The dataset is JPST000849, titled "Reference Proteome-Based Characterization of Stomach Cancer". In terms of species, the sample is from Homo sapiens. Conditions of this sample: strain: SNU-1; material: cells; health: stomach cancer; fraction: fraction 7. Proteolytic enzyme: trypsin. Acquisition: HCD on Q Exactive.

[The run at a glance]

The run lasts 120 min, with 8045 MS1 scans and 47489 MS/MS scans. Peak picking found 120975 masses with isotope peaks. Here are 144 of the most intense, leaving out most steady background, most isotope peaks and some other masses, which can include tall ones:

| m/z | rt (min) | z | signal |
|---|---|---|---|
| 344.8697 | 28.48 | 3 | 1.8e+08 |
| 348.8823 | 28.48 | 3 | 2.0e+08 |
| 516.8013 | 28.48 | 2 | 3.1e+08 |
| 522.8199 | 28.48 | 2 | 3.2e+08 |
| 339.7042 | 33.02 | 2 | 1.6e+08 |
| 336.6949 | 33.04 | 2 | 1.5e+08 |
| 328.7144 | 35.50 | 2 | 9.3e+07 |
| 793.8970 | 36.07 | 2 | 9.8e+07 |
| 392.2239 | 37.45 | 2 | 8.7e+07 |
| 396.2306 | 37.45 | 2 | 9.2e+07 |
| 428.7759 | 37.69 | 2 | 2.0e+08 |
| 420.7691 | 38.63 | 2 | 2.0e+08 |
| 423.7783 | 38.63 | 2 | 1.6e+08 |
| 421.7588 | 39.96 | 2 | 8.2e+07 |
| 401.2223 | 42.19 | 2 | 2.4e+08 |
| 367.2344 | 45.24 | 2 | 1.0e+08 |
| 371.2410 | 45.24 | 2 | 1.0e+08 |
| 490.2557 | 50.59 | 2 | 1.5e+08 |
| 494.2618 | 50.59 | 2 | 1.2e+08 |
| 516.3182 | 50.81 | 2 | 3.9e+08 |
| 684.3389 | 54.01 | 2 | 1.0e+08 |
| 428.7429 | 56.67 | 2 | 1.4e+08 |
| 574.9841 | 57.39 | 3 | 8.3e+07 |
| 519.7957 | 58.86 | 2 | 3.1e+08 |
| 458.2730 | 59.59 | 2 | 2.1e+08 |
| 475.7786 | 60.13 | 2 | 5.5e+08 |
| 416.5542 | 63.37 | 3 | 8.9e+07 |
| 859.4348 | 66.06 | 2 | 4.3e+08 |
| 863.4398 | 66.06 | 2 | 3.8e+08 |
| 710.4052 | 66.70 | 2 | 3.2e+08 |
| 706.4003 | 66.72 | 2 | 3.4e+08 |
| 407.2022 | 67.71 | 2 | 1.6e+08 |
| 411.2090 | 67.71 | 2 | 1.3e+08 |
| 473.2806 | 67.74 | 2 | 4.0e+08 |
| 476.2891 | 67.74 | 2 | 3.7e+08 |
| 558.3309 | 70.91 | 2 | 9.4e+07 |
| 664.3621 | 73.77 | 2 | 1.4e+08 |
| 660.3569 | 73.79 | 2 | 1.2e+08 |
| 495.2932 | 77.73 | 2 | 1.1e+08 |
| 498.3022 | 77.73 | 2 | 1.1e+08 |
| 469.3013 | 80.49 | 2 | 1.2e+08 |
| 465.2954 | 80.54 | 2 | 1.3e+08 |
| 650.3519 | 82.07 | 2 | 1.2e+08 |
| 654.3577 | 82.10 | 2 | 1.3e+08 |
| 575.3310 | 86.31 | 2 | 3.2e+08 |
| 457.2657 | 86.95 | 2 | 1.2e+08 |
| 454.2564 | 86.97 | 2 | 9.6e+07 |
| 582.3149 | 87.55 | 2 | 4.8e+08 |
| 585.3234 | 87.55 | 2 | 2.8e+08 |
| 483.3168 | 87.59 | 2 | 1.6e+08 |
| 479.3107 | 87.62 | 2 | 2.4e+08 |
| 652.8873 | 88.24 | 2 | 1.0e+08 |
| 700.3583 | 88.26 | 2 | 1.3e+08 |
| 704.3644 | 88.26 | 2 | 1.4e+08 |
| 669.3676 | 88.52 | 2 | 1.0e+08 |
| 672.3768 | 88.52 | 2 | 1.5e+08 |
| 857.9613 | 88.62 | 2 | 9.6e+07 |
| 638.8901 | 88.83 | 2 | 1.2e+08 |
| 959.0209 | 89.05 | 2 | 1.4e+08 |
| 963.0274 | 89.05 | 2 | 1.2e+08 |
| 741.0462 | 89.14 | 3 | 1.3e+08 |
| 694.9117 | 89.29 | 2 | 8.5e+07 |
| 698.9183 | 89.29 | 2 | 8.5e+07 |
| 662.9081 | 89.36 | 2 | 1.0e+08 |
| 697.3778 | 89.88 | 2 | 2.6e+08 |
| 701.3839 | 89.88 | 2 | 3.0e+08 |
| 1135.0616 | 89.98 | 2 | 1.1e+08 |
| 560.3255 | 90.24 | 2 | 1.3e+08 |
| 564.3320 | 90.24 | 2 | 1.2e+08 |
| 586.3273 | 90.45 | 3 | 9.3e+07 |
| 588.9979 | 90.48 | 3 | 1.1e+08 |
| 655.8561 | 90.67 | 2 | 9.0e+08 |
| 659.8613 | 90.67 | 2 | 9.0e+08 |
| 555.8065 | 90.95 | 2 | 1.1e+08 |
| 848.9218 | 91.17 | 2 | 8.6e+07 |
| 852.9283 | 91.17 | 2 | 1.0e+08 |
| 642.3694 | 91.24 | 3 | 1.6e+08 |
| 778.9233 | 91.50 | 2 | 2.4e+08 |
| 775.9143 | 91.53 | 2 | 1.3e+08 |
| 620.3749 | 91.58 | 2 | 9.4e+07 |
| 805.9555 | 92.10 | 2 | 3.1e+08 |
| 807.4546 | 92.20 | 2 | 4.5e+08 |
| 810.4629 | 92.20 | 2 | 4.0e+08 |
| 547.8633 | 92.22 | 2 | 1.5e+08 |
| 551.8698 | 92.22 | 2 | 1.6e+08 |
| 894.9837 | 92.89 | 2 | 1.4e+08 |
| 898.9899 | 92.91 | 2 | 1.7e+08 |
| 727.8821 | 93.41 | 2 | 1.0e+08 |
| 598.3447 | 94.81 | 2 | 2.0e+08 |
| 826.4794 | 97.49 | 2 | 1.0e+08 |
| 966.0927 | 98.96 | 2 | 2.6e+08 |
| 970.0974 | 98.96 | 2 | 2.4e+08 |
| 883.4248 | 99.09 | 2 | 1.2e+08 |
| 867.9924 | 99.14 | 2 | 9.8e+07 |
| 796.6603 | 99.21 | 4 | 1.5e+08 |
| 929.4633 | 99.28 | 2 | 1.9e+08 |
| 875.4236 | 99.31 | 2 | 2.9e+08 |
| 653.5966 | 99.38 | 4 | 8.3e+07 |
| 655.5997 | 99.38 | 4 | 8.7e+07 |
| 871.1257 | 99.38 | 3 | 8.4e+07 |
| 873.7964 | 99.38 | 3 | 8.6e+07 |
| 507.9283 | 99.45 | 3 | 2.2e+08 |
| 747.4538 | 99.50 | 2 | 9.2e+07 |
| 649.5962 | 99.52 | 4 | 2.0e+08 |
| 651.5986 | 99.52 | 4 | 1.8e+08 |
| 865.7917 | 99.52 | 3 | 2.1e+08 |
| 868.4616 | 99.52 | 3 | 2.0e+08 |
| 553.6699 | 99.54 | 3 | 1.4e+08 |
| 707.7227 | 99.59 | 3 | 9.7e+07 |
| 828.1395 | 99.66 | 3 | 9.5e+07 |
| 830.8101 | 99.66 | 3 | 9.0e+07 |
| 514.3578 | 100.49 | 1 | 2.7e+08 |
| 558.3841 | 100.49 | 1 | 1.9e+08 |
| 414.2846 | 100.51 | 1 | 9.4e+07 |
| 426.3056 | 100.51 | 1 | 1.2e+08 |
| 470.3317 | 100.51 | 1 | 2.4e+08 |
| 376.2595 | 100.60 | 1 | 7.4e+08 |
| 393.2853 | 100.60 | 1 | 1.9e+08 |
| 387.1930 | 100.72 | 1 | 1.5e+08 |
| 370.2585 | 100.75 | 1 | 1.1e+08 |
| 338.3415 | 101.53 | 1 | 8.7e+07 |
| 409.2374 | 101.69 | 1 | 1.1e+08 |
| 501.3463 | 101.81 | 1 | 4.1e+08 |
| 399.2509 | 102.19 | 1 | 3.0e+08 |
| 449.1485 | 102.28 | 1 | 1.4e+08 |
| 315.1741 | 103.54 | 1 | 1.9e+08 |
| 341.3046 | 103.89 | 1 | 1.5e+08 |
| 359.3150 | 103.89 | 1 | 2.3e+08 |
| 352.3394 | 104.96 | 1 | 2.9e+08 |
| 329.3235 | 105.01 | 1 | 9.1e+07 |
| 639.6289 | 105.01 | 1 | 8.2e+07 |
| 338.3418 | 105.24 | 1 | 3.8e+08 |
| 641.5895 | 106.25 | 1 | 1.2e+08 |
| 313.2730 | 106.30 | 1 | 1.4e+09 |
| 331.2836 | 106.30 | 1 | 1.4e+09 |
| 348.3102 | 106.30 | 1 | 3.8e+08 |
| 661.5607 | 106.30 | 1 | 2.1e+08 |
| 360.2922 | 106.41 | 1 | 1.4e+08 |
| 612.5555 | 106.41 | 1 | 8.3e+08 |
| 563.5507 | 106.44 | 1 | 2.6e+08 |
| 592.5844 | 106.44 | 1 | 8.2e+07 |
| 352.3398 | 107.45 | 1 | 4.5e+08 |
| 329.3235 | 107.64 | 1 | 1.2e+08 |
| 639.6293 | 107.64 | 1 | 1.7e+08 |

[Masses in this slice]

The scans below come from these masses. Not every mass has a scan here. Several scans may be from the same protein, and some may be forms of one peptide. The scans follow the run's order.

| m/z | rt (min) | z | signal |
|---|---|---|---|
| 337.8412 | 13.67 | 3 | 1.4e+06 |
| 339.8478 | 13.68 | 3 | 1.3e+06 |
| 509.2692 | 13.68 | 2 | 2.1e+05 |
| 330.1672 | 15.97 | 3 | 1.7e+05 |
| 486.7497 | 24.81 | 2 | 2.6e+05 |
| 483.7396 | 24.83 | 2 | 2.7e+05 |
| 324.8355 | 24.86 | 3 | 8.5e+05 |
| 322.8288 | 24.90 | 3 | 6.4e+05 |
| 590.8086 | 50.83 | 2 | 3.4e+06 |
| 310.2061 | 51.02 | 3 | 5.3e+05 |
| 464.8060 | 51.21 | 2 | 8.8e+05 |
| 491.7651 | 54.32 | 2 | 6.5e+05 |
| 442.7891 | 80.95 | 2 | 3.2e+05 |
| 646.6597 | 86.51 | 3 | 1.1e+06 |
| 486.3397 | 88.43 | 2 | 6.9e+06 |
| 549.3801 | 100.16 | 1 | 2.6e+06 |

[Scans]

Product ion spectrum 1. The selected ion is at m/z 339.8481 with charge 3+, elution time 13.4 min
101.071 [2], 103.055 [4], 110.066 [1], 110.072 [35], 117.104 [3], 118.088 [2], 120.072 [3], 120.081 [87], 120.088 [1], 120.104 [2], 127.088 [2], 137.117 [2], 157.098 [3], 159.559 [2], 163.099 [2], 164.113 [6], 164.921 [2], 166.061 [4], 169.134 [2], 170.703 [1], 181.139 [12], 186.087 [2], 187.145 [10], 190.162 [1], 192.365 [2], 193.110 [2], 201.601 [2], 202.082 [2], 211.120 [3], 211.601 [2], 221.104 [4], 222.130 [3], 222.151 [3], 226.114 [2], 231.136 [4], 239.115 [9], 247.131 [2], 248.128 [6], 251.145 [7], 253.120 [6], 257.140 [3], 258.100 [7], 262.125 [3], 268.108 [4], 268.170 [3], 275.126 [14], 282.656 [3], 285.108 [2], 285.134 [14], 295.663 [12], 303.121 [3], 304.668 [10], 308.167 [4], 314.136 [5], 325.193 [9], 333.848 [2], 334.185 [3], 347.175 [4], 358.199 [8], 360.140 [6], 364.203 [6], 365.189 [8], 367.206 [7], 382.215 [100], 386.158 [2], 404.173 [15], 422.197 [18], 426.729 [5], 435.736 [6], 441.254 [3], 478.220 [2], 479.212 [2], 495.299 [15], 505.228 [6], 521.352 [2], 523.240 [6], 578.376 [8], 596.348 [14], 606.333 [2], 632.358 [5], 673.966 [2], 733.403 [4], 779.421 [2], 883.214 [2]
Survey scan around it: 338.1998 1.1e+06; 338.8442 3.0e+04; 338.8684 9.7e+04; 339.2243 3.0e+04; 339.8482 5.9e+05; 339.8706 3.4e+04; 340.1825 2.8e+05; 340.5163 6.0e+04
Peptide: FHHTIGGSR[+6.0201] (high)
Fragment assignments:
y(4): 382.215
F immonium: 120.081
H immonium: 110.072
b(3): 422.197
y(5): 495.299
internal HH: 275.126
b(2): 285.134
y(6): 596.348
y(1): 181.139
internal HT: 239.115
y(3): 325.193
y(7)-H2O^2: 358.199
y(4)-NH3: 365.189
y(2)-NH3: 251.145
y(7)^2: 367.206
b(4): 523.240
y(4)-H2O: 364.203
y(1)-NH3: 164.113
b(4)-H2O: 505.228
y(8)^2: 435.736
b(4)-H2O^2: 253.120
y(8)-H2O^2: 426.729
y(3)-NH3: 308.167
b(6)^2: 347.175
internal HT-H2O: 221.104
y(7): 733.403
a(2): 257.140
internal HT-CO: 211.120
b(4)^2: 262.125
y(2): 268.170
parent-H2O^3 M+1: 334.185
parent-H2O^3: 333.848
internal HH-CO: 247.131
y(3)^2: 163.099
b(3)^2: 211.601
internal GGS: 202.082

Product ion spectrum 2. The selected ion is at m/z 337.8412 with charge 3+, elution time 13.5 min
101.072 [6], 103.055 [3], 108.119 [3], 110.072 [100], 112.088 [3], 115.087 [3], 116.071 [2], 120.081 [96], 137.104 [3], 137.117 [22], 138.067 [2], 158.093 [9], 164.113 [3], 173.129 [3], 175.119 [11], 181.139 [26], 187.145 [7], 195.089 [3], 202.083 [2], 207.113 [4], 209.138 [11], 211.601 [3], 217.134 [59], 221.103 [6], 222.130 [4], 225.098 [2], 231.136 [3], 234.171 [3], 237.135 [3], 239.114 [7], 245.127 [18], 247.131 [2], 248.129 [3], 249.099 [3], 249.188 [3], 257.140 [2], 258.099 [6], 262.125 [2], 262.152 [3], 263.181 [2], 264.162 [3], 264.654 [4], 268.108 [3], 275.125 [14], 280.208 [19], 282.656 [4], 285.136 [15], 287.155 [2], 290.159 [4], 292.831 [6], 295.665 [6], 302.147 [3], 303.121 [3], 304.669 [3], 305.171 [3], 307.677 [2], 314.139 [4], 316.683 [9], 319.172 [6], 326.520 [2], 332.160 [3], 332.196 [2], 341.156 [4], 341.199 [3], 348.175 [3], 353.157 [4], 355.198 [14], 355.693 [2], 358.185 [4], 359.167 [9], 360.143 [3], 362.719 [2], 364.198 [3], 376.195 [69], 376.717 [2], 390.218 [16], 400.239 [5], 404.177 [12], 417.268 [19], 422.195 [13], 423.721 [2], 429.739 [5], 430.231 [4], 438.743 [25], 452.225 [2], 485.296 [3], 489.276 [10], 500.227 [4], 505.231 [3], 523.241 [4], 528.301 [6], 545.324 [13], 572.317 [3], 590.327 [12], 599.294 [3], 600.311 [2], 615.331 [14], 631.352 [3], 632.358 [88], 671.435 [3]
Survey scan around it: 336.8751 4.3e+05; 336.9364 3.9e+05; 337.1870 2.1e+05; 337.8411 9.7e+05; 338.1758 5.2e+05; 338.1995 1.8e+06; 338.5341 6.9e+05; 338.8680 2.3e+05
Relative to scan 1, the neutral mass is about 6.02 Da lighter. Recurring here: that scan's b(2), b(3), b(3)^2, b(4) and b(4)^2. Shifted by that mass: that scan's y(1) to 175.119, y(2) to 262.152, y(3) to 319.172, y(4) to 376.195, y(5) to 489.276.
Peptide: FHHTIGGSR (high)
Fragment assignments:
H immonium: 110.072
F immonium: 120.081
y(4): 376.195
y(2)-NH3: 245.127
b(2): 285.136
internal HH: 275.125
b(3): 422.195
y(6): 590.327
y(1): 175.119
y(5): 489.276
y(4)-NH3: 359.167
y(1)-NH3: 158.093
internal HT: 239.114
y(3): 319.172
internal HT-H2O: 221.103
y(6)^2: 295.665
b(4): 523.241
y(4)-H2O: 358.185
b(4)-H2O: 505.231
b(3)^2: 211.601
y(7)^2: 364.198
y(3)-NH3: 302.147
y(6)-H2O: 572.317
R-NH3 immonium: 112.088
y(2): 262.152
internal HH-CO: 247.131
y(8)-H2O^2: 423.721
b(4)^2: 262.125
y(6)-NH3^2: 287.155
a(2): 257.140
internal GGS: 202.083

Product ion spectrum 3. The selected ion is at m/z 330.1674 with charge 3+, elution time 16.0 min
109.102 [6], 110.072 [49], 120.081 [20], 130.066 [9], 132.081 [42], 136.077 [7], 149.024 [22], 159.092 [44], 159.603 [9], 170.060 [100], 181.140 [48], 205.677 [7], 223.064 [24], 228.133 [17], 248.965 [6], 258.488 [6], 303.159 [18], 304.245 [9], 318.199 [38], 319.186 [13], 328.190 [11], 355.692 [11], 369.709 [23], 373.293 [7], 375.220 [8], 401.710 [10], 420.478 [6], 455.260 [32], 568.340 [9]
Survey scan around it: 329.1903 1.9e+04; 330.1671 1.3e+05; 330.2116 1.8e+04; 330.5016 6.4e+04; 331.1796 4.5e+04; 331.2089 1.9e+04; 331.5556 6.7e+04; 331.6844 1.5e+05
Peptide: WM[+15.9949]SLHHR[+6.0201] (high)
Fragment assignments:
H immonium: 110.072
y(1): 181.140
W immonium: 159.092
y(2): 318.199
y(3): 455.260
y(6)-CH4SO^2: 369.709
y(3)^2: 228.133
y(5)-H2O^2: 319.186
y(5)^2: 328.190
y(6)^2: 401.710
y(4): 568.340
y(2)^2: 159.603

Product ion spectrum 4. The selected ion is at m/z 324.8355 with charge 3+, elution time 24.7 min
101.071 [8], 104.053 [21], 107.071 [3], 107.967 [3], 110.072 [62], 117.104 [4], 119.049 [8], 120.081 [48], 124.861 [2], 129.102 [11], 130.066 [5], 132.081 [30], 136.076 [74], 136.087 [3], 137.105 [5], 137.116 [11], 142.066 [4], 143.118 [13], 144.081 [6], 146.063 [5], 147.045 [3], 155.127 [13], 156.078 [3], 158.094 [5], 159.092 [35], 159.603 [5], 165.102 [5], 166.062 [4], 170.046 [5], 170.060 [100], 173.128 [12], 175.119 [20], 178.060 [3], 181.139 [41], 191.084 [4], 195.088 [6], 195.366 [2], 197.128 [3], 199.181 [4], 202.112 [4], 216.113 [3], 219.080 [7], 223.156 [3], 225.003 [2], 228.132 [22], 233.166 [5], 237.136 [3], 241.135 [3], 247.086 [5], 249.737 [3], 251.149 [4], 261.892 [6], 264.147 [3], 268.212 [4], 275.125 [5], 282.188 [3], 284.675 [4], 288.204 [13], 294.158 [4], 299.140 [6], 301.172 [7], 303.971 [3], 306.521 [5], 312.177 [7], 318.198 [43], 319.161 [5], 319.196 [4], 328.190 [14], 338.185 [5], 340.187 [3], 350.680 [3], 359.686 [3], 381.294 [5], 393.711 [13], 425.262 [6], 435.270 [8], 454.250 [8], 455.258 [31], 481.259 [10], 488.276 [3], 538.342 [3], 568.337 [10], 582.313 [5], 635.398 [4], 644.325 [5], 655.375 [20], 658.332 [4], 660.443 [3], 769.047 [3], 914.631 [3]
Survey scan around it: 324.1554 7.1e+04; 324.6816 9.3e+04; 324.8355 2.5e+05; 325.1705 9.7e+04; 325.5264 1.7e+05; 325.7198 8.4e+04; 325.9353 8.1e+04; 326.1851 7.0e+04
Against scan 3, the neutral mass is about 16.00 Da lighter. Recurring here: that scan's y(1), y(2), y(2)^2, y(3), y(3)^2, y(4) and y(5)^2. Moved by the same mass, divided by the ion's charge: that scan's y(6)^2 to 393.711.
Peptide: WMSLHHR[+6.0201] (high)
Fragment assignments:
H immonium: 110.072
y(2): 318.198
y(1): 181.139
W immonium: 159.092
y(3): 455.258
y(3)^2: 228.132
M immonium: 104.053
y(5): 655.375
y(5)^2: 328.190
y(6)^2: 393.711
y(4): 568.337
y(2)-NH3: 301.172
parent-NH3^3: 319.161
y(2)^2: 159.603
internal SLH: 338.185
y(4)^2: 284.675

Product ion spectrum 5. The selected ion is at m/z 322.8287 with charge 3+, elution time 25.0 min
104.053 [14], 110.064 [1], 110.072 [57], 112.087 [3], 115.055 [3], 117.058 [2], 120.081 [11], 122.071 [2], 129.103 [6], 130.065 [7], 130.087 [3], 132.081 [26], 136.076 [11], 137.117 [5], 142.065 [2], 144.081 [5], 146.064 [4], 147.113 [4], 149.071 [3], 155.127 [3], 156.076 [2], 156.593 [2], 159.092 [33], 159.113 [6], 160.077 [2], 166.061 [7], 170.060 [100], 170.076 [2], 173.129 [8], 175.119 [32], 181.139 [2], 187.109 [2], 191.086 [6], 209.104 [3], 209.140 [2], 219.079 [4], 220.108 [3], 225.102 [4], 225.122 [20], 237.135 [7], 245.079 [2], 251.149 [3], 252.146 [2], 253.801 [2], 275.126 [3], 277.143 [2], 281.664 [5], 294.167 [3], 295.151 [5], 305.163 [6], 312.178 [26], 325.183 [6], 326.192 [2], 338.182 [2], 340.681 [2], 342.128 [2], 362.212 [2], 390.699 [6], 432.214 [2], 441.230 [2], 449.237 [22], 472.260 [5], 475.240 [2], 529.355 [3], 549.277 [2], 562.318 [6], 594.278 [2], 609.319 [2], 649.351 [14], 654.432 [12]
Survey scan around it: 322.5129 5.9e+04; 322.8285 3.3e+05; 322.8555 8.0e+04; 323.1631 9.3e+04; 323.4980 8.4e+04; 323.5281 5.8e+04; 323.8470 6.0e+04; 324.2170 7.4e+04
Relative to scan 4, the neutral mass is about 6.02 Da lighter. Moved by the same mass, divided by the ion's charge: that scan's y(1) to 175.119, y(2) to 312.178, y(2)^2 to 156.593, y(3) to 449.237, y(3)^2 to 225.122.
Peptide: WMSLHHR (high)
Fragment assignments:
H immonium: 110.072
W immonium: 159.092
y(1): 175.119
y(2): 312.178
y(3): 449.237
y(3)^2: 225.122
M immonium: 104.053
y(5): 649.351
y(4): 562.318
y(5)^2: 325.183
y(6)^2: 390.699
internal MS-CO: 191.086
y(2)-NH3: 295.151
y(4)^2: 281.664
internal MS: 219.079
R-NH3 immonium: 112.087
internal LH: 251.149
y(2)-H2O: 294.167
internal HH: 275.126
internal SLH: 338.182
y(2)^2: 156.593
y(3)-NH3: 432.214
internal SLHH: 475.240

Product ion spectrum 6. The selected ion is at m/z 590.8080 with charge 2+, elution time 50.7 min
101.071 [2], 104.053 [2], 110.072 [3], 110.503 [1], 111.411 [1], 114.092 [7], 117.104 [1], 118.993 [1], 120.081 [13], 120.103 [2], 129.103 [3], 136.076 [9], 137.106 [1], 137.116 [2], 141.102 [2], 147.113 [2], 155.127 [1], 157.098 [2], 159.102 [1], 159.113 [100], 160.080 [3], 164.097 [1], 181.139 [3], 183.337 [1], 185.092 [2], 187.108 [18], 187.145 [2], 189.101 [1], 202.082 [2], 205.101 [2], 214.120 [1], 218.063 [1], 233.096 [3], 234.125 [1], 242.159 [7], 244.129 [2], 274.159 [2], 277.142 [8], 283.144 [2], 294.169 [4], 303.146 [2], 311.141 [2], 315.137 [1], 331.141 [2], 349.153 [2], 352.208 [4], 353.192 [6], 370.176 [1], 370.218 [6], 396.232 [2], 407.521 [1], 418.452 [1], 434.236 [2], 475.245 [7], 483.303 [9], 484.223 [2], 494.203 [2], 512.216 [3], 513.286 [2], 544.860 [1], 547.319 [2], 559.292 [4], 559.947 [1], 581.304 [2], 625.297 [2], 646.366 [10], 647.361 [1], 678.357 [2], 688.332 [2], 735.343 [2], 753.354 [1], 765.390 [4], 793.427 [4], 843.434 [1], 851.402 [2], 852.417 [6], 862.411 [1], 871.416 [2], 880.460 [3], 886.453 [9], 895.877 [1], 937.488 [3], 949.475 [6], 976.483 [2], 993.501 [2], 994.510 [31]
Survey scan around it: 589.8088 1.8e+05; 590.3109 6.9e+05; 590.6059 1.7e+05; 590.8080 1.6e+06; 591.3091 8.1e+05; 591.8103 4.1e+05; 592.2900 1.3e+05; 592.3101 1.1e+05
Peptide: SVGGSFYLQSK[+8.0142] (high)
Fragment assignments:
a(2): 159.113
y(9): 994.510
b(2): 187.108
F immonium: 120.081
y(5): 646.366
y(4): 483.303
Y immonium: 136.076
y(2): 242.159
y(3): 370.218
y(3)-NH3: 353.192
y(3)-H2O: 352.208
y(6): 793.427
y(7): 880.460
internal VG-CO: 129.103
y(8): 937.488
internal FY: 311.141
b(3): 244.129
y(1)-H2O: 137.116
internal GGSF: 349.153
internal VG: 157.098
internal GGS: 202.082
b(4)-H2O: 283.144
Q immonium: 101.071
y(1): 155.127
b(5)-H2O: 370.176
internal VGG: 214.120

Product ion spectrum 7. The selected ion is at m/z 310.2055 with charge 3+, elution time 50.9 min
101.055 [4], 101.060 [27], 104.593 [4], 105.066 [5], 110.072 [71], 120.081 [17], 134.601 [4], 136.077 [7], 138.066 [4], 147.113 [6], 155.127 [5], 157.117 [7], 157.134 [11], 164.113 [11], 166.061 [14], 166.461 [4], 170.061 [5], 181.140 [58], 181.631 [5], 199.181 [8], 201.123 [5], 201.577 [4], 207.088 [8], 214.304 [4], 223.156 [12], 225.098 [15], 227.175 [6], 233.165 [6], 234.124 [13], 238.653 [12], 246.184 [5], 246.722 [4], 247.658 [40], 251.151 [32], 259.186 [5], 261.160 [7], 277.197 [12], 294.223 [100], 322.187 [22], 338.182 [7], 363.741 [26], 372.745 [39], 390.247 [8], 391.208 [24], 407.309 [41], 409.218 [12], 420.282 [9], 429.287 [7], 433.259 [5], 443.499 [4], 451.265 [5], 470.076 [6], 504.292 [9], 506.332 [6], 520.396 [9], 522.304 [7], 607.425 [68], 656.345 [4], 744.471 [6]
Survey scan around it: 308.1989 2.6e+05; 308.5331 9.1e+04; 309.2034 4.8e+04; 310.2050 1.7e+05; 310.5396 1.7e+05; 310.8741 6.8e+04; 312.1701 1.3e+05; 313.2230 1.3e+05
Peptide: ALHSLLLR[+6.0201] (high)
Fragment assignments:
y(2): 294.223
H immonium: 110.072
y(5): 607.425
y(1): 181.140
y(3): 407.309
y(6)^2: 372.745
internal LH: 251.151
y(6)-H2O^2: 363.741
b(4)-H2O: 391.208
b(3): 322.187
internal HS: 225.098
y(2)-NH3: 277.197
internal LH-CO: 223.156
b(4): 409.218
y(1)-NH3: 164.113
a(2): 157.134
b(5)-H2O: 504.292
y(7)-H2O^2: 420.282
y(4): 520.396
internal HS-H2O: 207.088
internal LL-CO: 199.181
internal LHS: 338.182
b(5): 522.304
y(7)^2: 429.287
internal LL: 227.175
internal LHSL: 451.265
internal SL: 201.123

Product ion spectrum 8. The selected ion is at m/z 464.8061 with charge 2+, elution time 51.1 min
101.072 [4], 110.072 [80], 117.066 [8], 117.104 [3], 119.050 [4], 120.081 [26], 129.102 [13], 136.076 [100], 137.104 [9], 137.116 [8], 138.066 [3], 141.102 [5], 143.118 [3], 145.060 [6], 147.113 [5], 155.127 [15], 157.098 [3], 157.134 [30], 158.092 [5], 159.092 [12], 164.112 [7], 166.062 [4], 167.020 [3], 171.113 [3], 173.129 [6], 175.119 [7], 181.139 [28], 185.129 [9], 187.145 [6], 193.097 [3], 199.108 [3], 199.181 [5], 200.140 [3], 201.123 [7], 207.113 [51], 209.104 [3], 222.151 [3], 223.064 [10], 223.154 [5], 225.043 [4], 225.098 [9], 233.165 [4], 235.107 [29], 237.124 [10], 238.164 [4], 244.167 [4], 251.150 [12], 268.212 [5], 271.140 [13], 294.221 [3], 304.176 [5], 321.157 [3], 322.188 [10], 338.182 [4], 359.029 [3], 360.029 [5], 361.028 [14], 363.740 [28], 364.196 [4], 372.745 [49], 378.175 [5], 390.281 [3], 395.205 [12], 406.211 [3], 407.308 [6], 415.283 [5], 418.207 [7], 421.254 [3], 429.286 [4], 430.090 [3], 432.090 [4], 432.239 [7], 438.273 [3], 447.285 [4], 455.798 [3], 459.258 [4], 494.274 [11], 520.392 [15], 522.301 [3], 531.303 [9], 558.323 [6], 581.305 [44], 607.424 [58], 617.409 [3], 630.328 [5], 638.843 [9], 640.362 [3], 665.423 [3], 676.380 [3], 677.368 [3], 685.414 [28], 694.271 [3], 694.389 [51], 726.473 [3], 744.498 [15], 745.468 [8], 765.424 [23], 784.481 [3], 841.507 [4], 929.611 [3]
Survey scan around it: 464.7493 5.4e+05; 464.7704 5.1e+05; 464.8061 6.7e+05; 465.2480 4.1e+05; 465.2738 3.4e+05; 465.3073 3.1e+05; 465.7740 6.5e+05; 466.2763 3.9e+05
Same neutral mass as scan 7, in a different charge state and at about the same time. Shared peaks include that scan's b(5), y(1), y(2), y(3), y(4), y(5), y(6)^2 and y(7)^2.
Peptide: ALHSLLLR[+6.0201] (high)
Fragment assignments:
H immonium: 110.072
y(5): 607.424
y(6)^2: 372.745
a(2): 157.134
y(6)-H2O^2: 363.740
y(1): 181.139
y(4): 520.392
b(3): 322.188
b(2): 185.129
y(1)-NH3: 164.112
y(3): 407.308
b(3)-H2O: 304.176
internal LHS: 338.182
y(7)^2: 429.286
y(6)-H2O: 726.473
b(5): 522.301
y(2): 294.221
parent-H2O^2: 455.798
y(3)-NH3: 390.281

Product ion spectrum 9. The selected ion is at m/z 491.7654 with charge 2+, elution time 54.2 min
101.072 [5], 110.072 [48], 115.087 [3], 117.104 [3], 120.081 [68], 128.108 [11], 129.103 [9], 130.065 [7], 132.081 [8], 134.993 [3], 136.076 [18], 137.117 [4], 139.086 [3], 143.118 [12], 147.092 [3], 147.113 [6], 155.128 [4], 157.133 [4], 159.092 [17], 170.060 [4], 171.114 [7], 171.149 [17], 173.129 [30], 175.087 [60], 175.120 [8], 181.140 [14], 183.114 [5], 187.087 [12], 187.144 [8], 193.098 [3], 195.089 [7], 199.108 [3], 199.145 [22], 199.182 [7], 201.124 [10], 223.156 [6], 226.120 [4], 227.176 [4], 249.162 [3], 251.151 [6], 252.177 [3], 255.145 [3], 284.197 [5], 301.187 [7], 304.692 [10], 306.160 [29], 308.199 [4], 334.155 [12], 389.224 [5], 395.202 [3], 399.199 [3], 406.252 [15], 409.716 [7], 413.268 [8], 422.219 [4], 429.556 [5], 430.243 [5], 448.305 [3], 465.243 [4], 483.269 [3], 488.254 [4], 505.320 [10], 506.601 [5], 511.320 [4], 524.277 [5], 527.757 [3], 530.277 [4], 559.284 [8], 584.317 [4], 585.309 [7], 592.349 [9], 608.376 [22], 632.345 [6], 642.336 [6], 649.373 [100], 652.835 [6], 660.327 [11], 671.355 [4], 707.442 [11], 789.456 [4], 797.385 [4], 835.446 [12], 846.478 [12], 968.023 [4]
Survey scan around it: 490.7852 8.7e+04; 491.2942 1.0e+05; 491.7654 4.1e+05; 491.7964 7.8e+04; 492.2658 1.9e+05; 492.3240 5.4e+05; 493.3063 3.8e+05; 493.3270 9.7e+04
Peptide: FWGSVGPAR[+6.0201] (high)
Fragment assignments:
y(7): 649.373
F immonium: 120.081
a(2): 306.160
W immonium: 159.092
y(4): 406.252
y(1): 181.140
y(8): 835.446
b(2): 334.155
y(5): 505.320
y(6): 592.349
y(8)-NH3^2: 409.716
y(7)-NH3: 632.345
y(4)-NH3: 389.224
internal GPA: 226.120
y(2): 252.177

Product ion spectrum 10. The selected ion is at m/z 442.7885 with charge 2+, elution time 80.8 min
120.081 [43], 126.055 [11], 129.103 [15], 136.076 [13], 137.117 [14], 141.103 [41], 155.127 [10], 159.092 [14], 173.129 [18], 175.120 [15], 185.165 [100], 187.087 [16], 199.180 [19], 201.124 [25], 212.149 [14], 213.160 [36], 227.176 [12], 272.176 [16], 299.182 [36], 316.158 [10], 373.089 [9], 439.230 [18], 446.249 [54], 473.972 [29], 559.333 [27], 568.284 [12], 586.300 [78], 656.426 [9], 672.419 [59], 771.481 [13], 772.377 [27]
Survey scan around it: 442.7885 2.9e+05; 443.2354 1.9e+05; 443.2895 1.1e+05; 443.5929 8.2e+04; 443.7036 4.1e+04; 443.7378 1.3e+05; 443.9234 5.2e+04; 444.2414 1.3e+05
Peptide: LVLLFSGK[+8.0142] (high)
Fragment assignments:
a(2): 185.165
y(6): 672.419
y(4): 446.249
F immonium: 120.081
y(3): 299.182
b(2): 213.160
y(5): 559.333
internal LL-CO: 199.180
y(2): 212.149
y(1)-H2O: 137.117
y(7): 771.481
internal LL: 227.176
y(1): 155.127

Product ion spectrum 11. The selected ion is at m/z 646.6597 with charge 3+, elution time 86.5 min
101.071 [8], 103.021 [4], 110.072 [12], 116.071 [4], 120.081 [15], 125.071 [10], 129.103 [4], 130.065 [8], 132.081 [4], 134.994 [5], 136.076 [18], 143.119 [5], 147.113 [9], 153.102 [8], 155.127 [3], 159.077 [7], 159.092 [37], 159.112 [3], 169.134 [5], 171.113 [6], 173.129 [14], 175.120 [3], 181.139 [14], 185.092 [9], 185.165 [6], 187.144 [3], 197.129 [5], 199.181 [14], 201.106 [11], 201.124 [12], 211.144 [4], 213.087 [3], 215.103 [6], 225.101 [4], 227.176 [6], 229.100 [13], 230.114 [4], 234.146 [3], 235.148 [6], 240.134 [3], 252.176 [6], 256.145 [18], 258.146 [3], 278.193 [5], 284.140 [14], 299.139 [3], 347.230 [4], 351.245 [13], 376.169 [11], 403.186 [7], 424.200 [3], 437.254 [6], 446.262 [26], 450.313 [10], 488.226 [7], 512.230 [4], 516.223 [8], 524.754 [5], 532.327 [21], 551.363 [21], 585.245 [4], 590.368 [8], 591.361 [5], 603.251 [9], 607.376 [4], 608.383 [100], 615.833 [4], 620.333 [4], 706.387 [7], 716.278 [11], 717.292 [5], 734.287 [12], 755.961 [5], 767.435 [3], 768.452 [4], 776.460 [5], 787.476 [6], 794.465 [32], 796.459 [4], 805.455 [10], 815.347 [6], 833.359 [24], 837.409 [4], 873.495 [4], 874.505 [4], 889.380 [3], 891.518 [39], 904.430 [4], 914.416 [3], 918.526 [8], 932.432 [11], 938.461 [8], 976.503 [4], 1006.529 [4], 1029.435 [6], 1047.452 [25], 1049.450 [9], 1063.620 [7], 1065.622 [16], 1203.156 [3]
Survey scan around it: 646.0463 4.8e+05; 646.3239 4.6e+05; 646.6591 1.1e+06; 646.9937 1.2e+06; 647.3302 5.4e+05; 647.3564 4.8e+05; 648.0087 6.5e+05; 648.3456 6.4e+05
Peptide: ASYGHSMVVDPWGTVVAR[+6.0201] (high)
Fragment assignments:
y(6): 608.383
y(8): 891.518
W immonium: 159.092
y(7): 794.465
y(8)^2: 446.262
b(10): 1047.452
b(8): 833.359
y(5): 551.363
internal PW-CO: 256.145
Y immonium: 136.076
internal PW: 284.140
internal TV-CO: 173.129
y(1): 181.139
y(3): 351.245
H immonium: 110.072
internal TV: 201.124
b(7): 734.287
b(9): 932.432
b(7)-H2O: 716.278
y(4): 450.313
internal DP-CO: 185.092
b(6): 603.251
y(6)-H2O: 590.368
b(5): 516.223
b(2): 159.077
a(5): 488.226
y(2): 252.176
b(8)-H2O: 815.347
y(8)-H2O^2: 437.254
y(2)-NH3: 235.148
internal VD: 215.103
b(10)-H2O: 1029.435
internal VA: 171.113
y(6)-NH3: 591.361
y(7)-H2O: 776.460
internal VA-CO: 143.119
y(8)-H2O M+1: 874.505
y(8)-H2O: 873.495
y(9): 1006.529
b(6)-H2O: 585.245
a(9): 904.430
internal DP: 213.087
internal GTV: 258.146
b(9)-H2O: 914.416
internal GTV-H2O: 240.134

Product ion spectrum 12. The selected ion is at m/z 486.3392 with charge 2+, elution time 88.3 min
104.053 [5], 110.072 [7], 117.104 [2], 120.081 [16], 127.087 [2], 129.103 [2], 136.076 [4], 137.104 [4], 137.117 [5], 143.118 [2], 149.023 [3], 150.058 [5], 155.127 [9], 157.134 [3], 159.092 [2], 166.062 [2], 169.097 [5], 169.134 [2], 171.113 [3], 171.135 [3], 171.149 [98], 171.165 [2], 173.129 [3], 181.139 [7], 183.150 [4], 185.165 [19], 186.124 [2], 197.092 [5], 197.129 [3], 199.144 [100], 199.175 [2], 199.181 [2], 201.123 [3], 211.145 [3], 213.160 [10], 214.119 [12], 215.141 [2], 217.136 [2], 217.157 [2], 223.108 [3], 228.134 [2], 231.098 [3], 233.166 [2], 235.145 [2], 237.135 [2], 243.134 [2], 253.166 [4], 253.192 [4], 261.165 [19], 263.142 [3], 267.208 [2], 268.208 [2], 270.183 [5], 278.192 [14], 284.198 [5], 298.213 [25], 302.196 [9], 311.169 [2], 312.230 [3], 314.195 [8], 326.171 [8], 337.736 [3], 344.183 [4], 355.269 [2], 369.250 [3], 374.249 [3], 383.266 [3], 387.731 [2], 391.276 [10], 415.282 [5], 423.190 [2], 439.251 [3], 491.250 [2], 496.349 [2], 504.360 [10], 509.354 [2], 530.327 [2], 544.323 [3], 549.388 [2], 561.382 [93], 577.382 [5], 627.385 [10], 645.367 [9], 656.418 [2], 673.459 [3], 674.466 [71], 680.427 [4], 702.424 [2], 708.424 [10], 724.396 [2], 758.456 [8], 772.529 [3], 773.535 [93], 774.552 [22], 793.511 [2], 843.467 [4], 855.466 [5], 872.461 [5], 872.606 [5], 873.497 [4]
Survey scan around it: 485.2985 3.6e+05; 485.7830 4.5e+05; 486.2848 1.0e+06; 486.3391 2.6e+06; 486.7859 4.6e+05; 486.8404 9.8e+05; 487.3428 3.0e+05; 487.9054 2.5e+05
Peptide: VVVLGLLPR[+6.0201] (high)
Fragment assignments:
b(2): 199.144
a(2): 171.149
y(5): 561.382
y(7): 773.535
y(6): 674.466
b(3): 298.213
internal VL-CO: 185.165
y(2)-NH3: 261.165
y(2): 278.192
y(4): 504.360
internal VL: 213.160
y(3): 391.276
y(1): 181.139
internal LGL: 284.198
internal VLG: 270.183
y(8): 872.606
internal LP-CO: 183.150
internal LP: 211.145
internal VLGL: 383.266
y(6)^2: 337.736
internal LG: 171.113
internal VVLG: 369.250
y(3)-NH3: 374.249
internal VVL: 312.230
internal LG-CO: 143.118

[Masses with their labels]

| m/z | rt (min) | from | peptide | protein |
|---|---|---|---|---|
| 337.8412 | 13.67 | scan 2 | FHHTIGGSR | RPL15 |
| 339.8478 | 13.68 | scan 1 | FHHTIGGSR[+6.0201] | RPL15 |
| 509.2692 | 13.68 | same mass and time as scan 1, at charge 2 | FHHTIGGSR[+6.0201] | RPL15 |
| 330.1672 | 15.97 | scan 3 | WM[+15.9949]SLHHR[+6.0201] | PAFAH1B3 |
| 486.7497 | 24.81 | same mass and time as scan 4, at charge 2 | WMSLHHR[+6.0201] | PAFAH1B3 |
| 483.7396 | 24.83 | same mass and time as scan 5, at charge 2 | WMSLHHR | PAFAH1B3 |
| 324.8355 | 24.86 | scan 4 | WMSLHHR[+6.0201] | PAFAH1B3 |
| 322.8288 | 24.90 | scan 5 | WMSLHHR | PAFAH1B3 |
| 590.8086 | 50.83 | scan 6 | SVGGSFYLQSK[+8.0142] | PAM16 (or a close relative) |
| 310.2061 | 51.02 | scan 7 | ALHSLLLR[+6.0201] | PAFAH1B3 |
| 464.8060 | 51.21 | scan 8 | ALHSLLLR[+6.0201] | PAFAH1B3 |
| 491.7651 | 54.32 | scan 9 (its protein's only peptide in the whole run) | FWGSVGPAR[+6.0201] | GHDC (rests on one peptide) |
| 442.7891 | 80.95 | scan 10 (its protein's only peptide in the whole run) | LVLLFSGK[+8.0142] | PMVK (rests on one peptide) |
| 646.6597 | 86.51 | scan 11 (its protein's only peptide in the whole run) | ASYGHSMVVDPWGTVVAR[+6.0201] | NIT1 (rests on one peptide) |
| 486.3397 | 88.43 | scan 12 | VVVLGLLPR[+6.0201] | PAFAH1B3 |
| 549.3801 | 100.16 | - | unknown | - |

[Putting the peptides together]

- Scans 3, 4, 5, 7, 8 and 12: 3 peptides of Platelet-activating factor acetylhydrolase IB subunit alpha1 (PAFAH1B3, Q15102). These scans cover residues 23-29, 133-141 and 207-214 of its 231 residues.